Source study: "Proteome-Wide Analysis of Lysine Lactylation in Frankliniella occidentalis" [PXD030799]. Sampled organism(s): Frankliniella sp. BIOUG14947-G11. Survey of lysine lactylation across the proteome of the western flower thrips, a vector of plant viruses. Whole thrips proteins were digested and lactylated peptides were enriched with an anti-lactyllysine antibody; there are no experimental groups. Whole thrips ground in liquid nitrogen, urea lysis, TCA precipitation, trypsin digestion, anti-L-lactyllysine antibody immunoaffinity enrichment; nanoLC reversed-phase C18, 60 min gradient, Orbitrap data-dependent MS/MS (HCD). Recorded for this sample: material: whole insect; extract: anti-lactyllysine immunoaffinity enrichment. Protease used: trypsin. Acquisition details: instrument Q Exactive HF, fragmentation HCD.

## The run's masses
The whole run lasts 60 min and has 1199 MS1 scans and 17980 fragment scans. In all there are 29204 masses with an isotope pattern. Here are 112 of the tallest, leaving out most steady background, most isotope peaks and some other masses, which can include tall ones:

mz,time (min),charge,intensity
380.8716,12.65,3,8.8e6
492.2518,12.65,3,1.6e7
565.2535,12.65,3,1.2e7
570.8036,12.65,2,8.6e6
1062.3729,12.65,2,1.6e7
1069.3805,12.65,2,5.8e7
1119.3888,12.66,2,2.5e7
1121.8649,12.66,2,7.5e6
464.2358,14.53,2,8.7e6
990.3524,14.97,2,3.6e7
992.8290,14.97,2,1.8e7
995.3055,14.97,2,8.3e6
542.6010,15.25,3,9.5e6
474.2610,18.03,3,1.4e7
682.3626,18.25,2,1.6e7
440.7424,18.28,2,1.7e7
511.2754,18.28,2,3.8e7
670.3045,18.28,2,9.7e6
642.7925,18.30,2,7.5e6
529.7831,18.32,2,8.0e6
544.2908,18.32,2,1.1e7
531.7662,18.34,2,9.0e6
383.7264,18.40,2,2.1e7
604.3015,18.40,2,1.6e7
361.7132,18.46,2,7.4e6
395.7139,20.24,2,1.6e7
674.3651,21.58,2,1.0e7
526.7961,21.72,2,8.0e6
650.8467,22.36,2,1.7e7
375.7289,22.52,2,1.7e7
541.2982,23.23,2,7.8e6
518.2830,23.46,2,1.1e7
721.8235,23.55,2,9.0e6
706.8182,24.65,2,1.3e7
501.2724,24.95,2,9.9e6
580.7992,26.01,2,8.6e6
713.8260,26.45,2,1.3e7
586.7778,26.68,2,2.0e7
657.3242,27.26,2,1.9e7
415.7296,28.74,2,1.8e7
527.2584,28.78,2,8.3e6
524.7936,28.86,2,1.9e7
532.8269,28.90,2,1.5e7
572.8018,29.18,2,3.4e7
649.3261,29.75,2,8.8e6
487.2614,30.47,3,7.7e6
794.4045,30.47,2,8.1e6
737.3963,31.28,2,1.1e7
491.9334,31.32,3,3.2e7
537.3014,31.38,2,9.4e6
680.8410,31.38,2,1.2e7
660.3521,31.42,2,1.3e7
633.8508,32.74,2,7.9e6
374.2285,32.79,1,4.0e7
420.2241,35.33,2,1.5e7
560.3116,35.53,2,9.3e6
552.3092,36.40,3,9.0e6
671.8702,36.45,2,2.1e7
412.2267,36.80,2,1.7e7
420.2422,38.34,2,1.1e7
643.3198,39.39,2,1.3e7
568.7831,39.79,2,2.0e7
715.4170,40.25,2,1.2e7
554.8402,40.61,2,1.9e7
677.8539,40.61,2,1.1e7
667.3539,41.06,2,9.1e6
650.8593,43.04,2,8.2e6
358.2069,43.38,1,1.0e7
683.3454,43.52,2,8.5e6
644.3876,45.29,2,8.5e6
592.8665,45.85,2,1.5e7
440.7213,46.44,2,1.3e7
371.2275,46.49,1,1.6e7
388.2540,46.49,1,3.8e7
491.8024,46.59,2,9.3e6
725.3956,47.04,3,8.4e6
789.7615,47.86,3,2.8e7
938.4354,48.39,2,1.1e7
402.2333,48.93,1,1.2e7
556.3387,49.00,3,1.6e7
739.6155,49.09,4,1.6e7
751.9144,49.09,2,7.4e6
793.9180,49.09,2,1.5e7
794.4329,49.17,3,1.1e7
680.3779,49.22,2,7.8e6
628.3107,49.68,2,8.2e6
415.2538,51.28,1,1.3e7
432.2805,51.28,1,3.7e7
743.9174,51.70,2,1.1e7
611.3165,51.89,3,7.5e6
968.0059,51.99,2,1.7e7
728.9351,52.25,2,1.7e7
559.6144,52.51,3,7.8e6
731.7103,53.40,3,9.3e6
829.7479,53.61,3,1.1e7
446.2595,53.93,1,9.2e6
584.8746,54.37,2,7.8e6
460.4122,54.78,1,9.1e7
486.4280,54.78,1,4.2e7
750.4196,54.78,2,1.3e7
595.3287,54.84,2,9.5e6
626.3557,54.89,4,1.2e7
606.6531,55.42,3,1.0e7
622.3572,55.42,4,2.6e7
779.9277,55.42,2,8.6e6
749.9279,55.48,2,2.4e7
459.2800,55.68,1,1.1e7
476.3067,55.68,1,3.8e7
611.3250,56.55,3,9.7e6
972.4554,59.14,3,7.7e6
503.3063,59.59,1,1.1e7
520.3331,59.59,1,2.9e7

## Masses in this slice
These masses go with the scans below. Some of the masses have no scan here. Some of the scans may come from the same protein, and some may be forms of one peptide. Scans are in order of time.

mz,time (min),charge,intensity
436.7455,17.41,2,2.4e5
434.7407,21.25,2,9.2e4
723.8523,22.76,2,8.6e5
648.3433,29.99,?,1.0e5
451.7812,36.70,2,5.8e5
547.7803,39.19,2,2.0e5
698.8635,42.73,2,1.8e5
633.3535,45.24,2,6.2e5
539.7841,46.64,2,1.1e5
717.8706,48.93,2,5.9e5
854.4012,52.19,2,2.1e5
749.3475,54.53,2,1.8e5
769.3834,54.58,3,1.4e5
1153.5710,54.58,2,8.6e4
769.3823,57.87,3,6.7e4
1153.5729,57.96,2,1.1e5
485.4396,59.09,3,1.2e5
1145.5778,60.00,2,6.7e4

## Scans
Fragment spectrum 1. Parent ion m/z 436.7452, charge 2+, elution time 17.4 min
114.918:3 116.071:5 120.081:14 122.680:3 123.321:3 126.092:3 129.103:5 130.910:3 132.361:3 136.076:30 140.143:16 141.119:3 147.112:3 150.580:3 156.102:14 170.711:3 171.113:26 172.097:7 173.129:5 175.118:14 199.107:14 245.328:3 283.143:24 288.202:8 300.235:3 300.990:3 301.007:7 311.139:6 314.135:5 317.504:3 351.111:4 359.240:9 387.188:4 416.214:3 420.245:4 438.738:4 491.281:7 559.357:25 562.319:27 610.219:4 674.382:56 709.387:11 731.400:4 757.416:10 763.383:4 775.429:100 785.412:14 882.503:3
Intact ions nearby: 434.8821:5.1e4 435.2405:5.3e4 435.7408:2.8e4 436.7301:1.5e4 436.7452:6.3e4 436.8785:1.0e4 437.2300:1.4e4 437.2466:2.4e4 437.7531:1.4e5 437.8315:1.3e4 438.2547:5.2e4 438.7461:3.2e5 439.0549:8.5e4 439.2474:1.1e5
Possible sequences:
1) PTDK(+72.02)ALR, 0.90
Ions assigned:
- 171.113: a2
- 175.118: y1
- 199.107: b2
- 288.202: y2
- 314.135: b3
- 359.240: y3
- 387.188: internal DK(+72.02)A
- 559.357: y4
- 674.382: y5
- 757.416: y6-H2O
- 775.429: y6

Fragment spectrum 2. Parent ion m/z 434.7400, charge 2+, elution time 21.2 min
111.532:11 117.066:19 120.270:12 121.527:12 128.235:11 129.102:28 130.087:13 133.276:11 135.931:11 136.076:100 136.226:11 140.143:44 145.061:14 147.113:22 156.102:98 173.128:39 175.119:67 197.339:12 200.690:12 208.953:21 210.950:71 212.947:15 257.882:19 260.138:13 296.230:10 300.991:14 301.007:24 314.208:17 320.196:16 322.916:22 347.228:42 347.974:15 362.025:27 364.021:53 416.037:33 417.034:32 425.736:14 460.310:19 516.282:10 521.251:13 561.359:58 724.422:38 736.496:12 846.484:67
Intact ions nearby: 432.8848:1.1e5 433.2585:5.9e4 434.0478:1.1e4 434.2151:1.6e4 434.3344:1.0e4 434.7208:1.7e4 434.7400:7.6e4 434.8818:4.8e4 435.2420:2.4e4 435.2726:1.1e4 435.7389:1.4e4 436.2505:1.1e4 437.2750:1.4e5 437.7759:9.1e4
Possible sequences:
1) GSYTLK(+72.02)K, 0.90
Ions assigned:
- 117.066: a2
- 129.102: y1-H2O
- 130.087: y1-NH3
- 136.076: imm Y
- 145.061: b2
- 147.113: y1
- 347.228: y2
- 425.736: p-H2O++
- 460.310: y3
- 561.359: y4
- 724.422: y5

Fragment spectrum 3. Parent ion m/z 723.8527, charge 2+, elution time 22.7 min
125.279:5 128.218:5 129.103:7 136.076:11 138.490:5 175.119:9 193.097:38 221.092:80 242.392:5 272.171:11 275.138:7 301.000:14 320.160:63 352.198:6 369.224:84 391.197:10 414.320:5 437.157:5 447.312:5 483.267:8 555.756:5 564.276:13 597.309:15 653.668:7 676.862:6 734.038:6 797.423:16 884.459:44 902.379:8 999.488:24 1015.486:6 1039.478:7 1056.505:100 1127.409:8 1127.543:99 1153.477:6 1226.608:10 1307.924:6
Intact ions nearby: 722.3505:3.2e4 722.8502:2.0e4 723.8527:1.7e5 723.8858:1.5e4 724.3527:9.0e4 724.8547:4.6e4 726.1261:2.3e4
Possible sequences:
1) GYVAGDSK(+72.02)NNPPR, 0.90
Ions assigned:
- 136.076: imm Y
- 175.119: y1
- 193.097: a2
- 221.092: b2
- 272.171: y2
- 320.160: b3
- 352.198: y3-NH3
- 369.224: y3
- 391.197: b4
- 483.267: y4
- 564.276: y10++
- 597.309: y5
- 797.423: y6
- 884.459: y7
- 999.488: y8
- 1039.478: y9-NH3
- 1056.505: y9
- 1127.543: y10
- 1226.608: y11

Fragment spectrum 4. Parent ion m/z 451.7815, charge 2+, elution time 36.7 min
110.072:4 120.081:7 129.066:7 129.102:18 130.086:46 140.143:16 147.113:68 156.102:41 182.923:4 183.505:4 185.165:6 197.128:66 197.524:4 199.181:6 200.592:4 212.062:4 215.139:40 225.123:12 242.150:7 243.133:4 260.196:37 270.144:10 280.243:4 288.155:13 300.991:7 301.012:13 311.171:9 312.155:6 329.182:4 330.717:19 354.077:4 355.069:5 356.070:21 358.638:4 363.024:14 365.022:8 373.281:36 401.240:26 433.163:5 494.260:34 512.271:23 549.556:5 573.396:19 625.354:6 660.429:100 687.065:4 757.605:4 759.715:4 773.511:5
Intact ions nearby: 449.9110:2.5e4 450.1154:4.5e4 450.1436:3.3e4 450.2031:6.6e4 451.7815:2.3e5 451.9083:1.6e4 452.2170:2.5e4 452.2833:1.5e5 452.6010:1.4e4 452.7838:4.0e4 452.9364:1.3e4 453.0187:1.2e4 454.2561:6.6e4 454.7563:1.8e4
Possible sequences:
1) ELSK(+72.02)LIK, 0.90
Ions assigned:
- 129.102: y1-H2O
- 130.086: y1-NH3
- 147.113: y1
- 215.139: a2
- 225.123: b2-H2O
- 243.133: b2
- 260.196: y2
- 270.144: internal SK(+72.02)-H2O
- 288.155: internal SK(+72.02)
- 312.155: b3-H2O
- 330.717: y5++
- 373.281: y3
- 401.240: internal LSK(+72.02)
- 512.271: b4-H2O
- 573.396: y4
- 625.354: b5-H2O
- 660.429: y5
- 773.511: y6

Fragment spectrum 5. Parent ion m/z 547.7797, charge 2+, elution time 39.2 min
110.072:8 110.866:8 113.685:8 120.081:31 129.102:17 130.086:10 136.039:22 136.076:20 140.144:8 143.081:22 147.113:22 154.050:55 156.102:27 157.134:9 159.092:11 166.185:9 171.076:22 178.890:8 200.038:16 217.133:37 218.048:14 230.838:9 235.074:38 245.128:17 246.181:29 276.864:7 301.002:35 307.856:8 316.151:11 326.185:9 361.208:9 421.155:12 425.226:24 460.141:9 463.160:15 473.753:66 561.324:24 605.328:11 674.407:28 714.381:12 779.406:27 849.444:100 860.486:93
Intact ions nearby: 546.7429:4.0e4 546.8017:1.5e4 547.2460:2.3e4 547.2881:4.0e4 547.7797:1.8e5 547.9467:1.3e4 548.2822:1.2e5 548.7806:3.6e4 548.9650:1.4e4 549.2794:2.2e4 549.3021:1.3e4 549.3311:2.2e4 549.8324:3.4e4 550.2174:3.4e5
Possible sequences:
1) SM(+15.99)WLK(+72.02)DVK, 0.90
Ions assigned:
- 129.102: y1-H2O
- 130.086: y1-NH3
- 147.113: y1
- 159.092: imm W
- 171.076: b2-CH4SO
- 235.074: b2
- 246.181: y2
- 361.208: y3
- 421.155: b3
- 561.324: y4
- 674.407: y5
- 860.486: y6

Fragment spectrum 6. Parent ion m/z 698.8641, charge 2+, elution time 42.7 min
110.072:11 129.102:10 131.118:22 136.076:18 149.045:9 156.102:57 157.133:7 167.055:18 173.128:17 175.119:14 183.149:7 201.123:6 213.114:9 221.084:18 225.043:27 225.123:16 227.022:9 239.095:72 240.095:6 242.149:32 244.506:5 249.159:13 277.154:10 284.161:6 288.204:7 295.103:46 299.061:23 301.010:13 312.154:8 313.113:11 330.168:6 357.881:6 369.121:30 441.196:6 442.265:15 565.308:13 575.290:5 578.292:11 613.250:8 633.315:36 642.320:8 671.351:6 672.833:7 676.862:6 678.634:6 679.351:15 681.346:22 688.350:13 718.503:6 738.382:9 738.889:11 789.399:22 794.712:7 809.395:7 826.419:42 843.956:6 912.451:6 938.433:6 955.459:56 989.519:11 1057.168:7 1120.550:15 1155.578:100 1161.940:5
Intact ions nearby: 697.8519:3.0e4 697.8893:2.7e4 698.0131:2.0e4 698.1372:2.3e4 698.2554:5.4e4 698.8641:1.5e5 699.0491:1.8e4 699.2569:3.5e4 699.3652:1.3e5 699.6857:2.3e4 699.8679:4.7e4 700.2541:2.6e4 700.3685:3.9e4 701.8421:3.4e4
Possible sequences:
1) LQK(+72.02)EFNNYIR, 0.90
Ions assigned:
- 136.076: imm Y
- 175.119: y1
- 225.123: b2-NH3
- 242.149: b2
- 288.204: y2
- 442.265: b3
- 565.308: y4
- 578.292: y8++
- 633.315: y9-H2O++
- 642.320: y9++
- 679.351: y5
- 809.395: y6-NH3
- 826.419: y6
- 938.433: y7-NH3
- 955.459: y7
- 1155.578: y8

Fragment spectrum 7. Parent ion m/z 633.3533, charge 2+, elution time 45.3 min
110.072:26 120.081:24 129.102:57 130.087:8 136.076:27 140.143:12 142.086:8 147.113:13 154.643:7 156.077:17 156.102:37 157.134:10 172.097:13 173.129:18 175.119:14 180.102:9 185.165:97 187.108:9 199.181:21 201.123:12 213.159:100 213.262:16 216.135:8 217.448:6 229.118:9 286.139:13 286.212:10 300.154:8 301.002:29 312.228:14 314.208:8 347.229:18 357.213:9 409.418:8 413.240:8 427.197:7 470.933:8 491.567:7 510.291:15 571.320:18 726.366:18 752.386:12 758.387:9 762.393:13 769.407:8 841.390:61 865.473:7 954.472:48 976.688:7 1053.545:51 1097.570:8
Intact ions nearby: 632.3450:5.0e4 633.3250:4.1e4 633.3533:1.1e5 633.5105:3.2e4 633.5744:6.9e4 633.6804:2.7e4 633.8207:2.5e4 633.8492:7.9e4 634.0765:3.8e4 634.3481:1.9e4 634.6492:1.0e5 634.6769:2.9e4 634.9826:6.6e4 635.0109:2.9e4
Possible sequences:
1) VLVLDTDYK(+72.02)K, 0.90
Ions assigned:
- 129.102: y1-H2O
- 130.087: y1-NH3
- 136.076: imm Y
- 147.113: y1
- 185.165: a2
- 201.123: internal LD-CO
- 213.159: b2
- 229.118: internal LD
- 312.228: b3
- 347.229: y2
- 510.291: y3
- 726.366: y5
- 841.390: y6
- 954.472: y7
- 1053.545: y8

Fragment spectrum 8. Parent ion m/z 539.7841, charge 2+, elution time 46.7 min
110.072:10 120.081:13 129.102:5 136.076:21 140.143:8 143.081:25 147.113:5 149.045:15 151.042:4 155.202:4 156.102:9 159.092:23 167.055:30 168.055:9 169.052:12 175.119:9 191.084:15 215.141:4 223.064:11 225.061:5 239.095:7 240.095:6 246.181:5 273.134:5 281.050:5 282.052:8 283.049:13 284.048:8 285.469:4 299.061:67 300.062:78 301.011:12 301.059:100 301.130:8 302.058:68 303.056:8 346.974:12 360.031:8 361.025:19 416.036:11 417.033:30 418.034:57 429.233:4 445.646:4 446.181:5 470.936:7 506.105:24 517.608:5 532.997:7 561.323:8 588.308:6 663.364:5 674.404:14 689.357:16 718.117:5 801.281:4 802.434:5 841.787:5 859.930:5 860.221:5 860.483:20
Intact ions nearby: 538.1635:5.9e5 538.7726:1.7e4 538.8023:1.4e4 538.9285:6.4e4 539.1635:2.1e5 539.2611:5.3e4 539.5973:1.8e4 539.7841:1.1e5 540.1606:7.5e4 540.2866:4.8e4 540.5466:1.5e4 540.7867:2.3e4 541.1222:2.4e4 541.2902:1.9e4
Possible sequences:
1) SMWLK(+72.02)DVK, 0.40
2) something else, 0.60
Ions assigned:
- 129.102: y1-H2O
- 147.113: y1
- 159.092: imm W
- 191.084: a2
- 246.181: y2
- 561.323: y4
- 674.404: y5
- 860.483: y6

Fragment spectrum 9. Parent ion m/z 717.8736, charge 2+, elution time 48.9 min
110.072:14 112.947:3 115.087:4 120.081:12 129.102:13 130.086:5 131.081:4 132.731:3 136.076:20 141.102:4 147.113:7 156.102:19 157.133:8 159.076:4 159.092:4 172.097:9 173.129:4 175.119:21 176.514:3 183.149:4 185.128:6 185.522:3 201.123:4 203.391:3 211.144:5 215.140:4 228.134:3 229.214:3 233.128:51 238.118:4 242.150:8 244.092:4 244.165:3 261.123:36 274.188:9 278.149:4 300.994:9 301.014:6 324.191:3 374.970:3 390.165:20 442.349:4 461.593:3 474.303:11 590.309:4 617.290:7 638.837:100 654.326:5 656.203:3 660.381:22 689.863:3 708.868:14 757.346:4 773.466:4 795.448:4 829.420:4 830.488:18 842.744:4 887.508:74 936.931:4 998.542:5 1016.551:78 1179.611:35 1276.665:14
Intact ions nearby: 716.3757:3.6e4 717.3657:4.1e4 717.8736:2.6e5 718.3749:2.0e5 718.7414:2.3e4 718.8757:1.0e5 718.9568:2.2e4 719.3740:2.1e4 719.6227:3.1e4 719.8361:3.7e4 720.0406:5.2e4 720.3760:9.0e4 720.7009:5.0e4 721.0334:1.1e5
Possible sequences:
1) GTPYEGGLWK(+72.02)VR, 0.90
Ions assigned:
- 131.081: a2
- 136.076: imm Y
- 159.076: b2
- 159.092: imm W
- 175.119: y1
- 228.134: a3
- 233.128: internal PY-CO
- 238.118: b3-H2O
- 244.092: internal EGG
- 261.123: internal PY
- 274.188: y2
- 390.165: internal PYE
- 474.303: y3
- 590.309: y9++
- 617.290: internal PYEGGL
- 638.837: y10++
- 660.381: y4
- 708.868: p-H2O++
- 757.346: b8-H2O
- 773.466: y5
- 830.488: y6
- 887.508: y7
- 998.542: y8-H2O
- 1016.551: y8
- 1179.611: y9
- 1276.665: y10

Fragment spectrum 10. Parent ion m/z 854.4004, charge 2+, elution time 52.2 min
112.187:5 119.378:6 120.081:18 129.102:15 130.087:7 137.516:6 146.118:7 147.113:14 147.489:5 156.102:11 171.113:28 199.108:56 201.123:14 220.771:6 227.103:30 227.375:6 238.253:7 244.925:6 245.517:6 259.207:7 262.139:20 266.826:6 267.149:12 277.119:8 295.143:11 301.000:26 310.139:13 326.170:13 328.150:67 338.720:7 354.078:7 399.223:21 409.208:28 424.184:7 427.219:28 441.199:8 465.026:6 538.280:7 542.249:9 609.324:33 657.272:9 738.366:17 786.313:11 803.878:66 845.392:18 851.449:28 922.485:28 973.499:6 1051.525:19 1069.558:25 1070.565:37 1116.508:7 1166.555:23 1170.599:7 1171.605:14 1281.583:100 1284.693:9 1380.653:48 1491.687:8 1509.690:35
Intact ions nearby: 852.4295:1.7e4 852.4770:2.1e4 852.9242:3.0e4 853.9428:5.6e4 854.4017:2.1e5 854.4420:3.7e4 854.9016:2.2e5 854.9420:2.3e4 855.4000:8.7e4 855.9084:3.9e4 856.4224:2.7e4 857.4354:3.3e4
Possible sequences:
1) TPEVDDEALEK(+72.02)FDK, 0.90
Ions assigned:
- 120.081: imm F
- 129.102: y1-H2O
- 130.087: y1-NH3
- 147.113: y1
- 171.113: a2
- 199.108: b2
- 227.103: internal PE
- 262.139: y2
- 310.139: b3-H2O
- 326.170: internal PEV
- 328.150: b3
- 399.223: a4
- 409.208: y3
- 427.219: b4
- 441.199: internal PEVD
- 542.249: b5
- 609.324: y4
- 657.272: b6
- 738.366: y5
- 786.313: b7
- 803.878: y13++
- 845.392: p-H2O++
- 851.449: y6
- 922.485: y7
- 1051.525: y8
- 1166.555: y9
- 1281.583: y10
- 1380.653: y11
- 1491.687: y12-H2O
- 1509.690: y12

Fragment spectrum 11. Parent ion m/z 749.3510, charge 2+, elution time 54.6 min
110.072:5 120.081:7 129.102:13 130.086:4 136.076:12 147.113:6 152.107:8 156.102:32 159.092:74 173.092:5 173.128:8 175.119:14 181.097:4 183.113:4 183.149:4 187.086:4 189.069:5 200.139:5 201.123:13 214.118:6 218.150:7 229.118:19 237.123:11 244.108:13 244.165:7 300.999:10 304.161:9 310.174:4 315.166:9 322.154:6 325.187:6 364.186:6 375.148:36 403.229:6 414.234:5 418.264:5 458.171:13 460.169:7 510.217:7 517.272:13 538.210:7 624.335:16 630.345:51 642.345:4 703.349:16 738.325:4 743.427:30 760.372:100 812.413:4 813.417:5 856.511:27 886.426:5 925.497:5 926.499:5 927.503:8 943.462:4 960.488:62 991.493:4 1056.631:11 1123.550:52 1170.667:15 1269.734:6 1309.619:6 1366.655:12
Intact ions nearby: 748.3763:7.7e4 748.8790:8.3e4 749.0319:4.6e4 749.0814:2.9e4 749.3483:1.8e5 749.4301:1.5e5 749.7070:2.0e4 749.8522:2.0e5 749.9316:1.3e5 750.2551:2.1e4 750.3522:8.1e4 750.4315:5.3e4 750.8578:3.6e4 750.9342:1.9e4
Possible sequences:
1) MGWYK(+72.02)GWNVER, 0.90
Ions assigned:
- 136.076: imm Y
- 159.092: imm W
- 175.119: y1
- 189.069: b2
- 201.123: internal VE-CO
- 214.118: internal NV
- 229.118: internal VE
- 244.108: internal GW
- 304.161: y2
- 364.186: internal YK(+72.02)
- 375.148: b3
- 403.229: y3
- 510.217: a4
- 517.272: y4
- 538.210: b4
- 703.349: y5
- 738.325: b5
- 760.372: y6
- 943.462: y7-NH3
- 960.488: y7
- 1123.550: y8
- 1309.619: y9
- 1366.655: y10

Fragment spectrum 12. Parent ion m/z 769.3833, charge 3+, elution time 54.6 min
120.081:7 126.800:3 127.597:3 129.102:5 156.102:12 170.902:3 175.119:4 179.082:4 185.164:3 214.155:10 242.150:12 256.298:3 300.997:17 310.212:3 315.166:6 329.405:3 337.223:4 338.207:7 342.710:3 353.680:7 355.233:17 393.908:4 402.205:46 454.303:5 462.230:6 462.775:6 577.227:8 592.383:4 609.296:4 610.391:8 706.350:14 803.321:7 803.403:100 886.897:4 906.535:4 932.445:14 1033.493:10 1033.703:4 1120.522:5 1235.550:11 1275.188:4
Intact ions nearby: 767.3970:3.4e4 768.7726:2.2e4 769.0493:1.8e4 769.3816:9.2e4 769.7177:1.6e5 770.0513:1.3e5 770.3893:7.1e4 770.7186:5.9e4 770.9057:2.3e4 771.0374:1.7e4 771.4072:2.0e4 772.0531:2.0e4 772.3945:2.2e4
Possible sequences:
1) QLIVGVN(+0.98)K(+86.04)MDSTEPPFSEAR isolated at M+1, 0.90
Ions assigned:
- 120.081: imm F
- 175.119: y1
- 214.155: a2
- 242.150: b2
- 337.223: b3-H2O
- 338.207: b3-NH3
- 353.680: y6++
- 355.233: b3
- 402.205: y7++
- 454.303: b4
- 462.230: y4
- 592.383: b6-H2O
- 609.296: y5
- 610.391: b6
- 706.350: y6
- 803.403: y7
- 932.445: y8
- 1033.493: y9
- 1120.522: y10
- 1235.550: y11

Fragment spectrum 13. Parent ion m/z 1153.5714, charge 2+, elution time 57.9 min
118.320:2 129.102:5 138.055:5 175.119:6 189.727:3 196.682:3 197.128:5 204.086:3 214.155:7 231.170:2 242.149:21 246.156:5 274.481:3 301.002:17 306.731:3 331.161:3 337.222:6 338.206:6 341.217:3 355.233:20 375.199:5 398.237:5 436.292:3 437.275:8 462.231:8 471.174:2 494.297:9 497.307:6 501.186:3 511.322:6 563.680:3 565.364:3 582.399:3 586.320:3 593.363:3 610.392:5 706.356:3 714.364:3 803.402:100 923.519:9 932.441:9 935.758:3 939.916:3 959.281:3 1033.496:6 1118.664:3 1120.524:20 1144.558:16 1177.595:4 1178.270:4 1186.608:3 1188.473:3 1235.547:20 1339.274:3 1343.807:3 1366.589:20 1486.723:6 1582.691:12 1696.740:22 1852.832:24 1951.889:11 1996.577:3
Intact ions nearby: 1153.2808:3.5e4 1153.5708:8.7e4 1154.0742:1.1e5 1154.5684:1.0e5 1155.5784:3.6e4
Possible sequences:
1) QLIVGVNK(+72.02)M(+15.99)DSTEPPFSEAR, 0.90
Ions assigned:
- 175.119: y1
- 214.155: a2
- 242.149: b2
- 246.156: y2
- 337.222: b3-H2O
- 338.206: b3-NH3
- 355.233: b3
- 375.199: y3
- 436.292: b4-H2O
- 437.275: b4-NH3
- 462.231: y4
- 494.297: b5-NH3
- 511.322: b5
- 582.399: a6
- 593.363: b6-NH3
- 610.392: b6
- 706.356: y6
- 803.402: y7
- 932.441: y8
- 1033.496: y9
- 1120.524: y10
- 1144.558: p-H2O++
- 1186.608: b10
- 1235.547: y11
- 1486.723: b13-NH3
- 1582.691: y13
- 1696.740: y14
- 1852.832: y16
- 1951.889: y17

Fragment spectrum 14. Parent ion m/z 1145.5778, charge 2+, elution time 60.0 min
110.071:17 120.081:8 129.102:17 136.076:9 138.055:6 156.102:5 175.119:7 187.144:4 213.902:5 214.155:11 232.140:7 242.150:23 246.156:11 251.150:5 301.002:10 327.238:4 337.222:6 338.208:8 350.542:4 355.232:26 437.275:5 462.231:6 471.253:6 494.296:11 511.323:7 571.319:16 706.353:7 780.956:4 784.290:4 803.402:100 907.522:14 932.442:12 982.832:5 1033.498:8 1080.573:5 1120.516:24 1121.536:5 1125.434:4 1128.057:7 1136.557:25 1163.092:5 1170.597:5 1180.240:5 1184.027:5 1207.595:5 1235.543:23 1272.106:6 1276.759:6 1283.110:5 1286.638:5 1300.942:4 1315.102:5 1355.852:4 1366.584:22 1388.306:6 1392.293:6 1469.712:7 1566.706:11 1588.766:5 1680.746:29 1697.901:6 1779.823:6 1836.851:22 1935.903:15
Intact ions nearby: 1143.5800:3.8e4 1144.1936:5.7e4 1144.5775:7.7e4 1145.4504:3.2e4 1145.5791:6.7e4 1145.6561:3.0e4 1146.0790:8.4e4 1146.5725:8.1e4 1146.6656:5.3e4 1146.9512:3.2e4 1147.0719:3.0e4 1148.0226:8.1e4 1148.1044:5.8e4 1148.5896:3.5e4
Compared with scan 13, this peptide measures about 15.99 Da lighter. The peaks in common include that scan's y2, y4, y6, y7, y8, y9, y10 and y11. Shifted by that mass: scan 13's b10 to 1170.597, y13 to 1566.706, y14 to 1680.746, y16 to 1836.851, y17 to 1935.903.
Possible sequences:
1) QLIVGVNK(+72.02)MDSTEPPFSEAR, 0.90
Ions assigned:
- 120.081: imm F
- 175.119: y1
- 214.155: a2
- 242.150: b2
- 246.156: y2
- 327.238: a3
- 337.222: b3-H2O
- 338.208: b3-NH3
- 355.232: b3
- 437.275: b4-NH3
- 462.231: y4
- 471.253: internal GVNK(+72.02)
- 494.296: b5-NH3
- 511.323: b5
- 706.353: y6
- 803.402: y7
- 907.522: b8-NH3
- 932.442: y8
- 1033.498: y9
- 1120.516: y10
- 1136.557: p-H2O++
- 1170.597: b10
- 1235.543: y11
- 1366.584: y12
- 1469.712: b13-H2O
- 1566.706: y13
- 1680.746: y14
- 1779.823: y15
- 1836.851: y16
- 1935.903: y17

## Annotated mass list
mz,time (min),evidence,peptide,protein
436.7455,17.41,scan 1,PTDK(+72.02)ALR,Elongation factor 1-alpha (A0A6J1TCL7)
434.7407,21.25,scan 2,GSYTLK(+72.02)K,Myc box-dependent-interacting protein 1 isoform X1 (A0A9C6X1S3)
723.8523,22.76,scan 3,GYVAGDSK(+72.02)NNPPR,a variant or close relative of Elongation factor 1-alpha (A0A6J1TCL7)
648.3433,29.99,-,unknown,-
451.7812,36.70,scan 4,ELSK(+72.02)LIK,Aspartate aminotransferase (A0A6J1SVU2)
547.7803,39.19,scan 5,SM(+15.99)WLK(+72.02)DVK,Aspartate aminotransferase (A0A6J1SVU2)
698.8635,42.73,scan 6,LQK(+72.02)EFNNYIR,Myc box-dependent-interacting protein 1 isoform X1 (A0A9C6X1S3)
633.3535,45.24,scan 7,VLVLDTDYK(+72.02)K,"LGB of Bos taurus, a contaminant"
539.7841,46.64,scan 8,SMWLK(+72.02)DVK (only a guess),"Aspartate aminotransferase (A0A6J1SVU2), if the peptide is right"
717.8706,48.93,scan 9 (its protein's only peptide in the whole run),GTPYEGGLWK(+72.02)VR,Ubiquitin-conjugating enzyme E2 H (A0A6J1TML5) (rests on one peptide)
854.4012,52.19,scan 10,TPEVDDEALEK(+72.02)FDK,"LGB of Bos taurus, a contaminant"
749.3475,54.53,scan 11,MGWYK(+72.02)GWNVER,Elongation factor 1-alpha (A0A6J1TCL7)
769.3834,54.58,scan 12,QLIVGVN(+0.98)K(+86.04)MDSTEPPFSEAR isolated at M+1,Elongation factor 1-alpha (A0A6J1TCL7)
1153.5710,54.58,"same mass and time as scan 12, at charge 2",QLIVGVN(+0.98)K(+86.04)MDSTEPPFSEAR isolated at M+1,Elongation factor 1-alpha (A0A6J1TCL7)
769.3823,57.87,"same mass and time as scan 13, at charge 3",QLIVGVNK(+72.02)M(+15.99)DSTEPPFSEAR,Elongation factor 1-alpha (A0A6J1TCL7)
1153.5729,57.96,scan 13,QLIVGVNK(+72.02)M(+15.99)DSTEPPFSEAR,Elongation factor 1-alpha (A0A6J1TCL7)
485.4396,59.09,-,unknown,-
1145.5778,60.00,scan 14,QLIVGVNK(+72.02)MDSTEPPFSEAR,Elongation factor 1-alpha (A0A6J1TCL7)

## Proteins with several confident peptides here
- Scans 1, 3, 11, 12, 13 and 14: 4 peptides of Elongation factor 1-alpha (LOC113215584, A0A6J1TCL7, Frankliniella occidentalis) or of its close relatives.
- Scans 2 and 6: 2 peptides of Myc box-dependent-interacting protein 1 isoform X1 (LOC113208848, A0A9C6X1S3, Frankliniella occidentalis). These scans cover residues 74-83 and 264-270 of its 483 residues.
- Scans 4 and 5: 2 peptides of Aspartate aminotransferase (LOC113209332, A0A6J1SVU2, Frankliniella occidentalis). These scans cover residues 230-236 and 340-347 of its 432 residues. Scan 8 may belong here too.
- Scans 7 and 10: 2 peptides of Beta-lactoglobulin (LGB, P02754, Bos taurus), a common contaminant. These scans cover residues 108-117 and 141-154 of its 178 residues.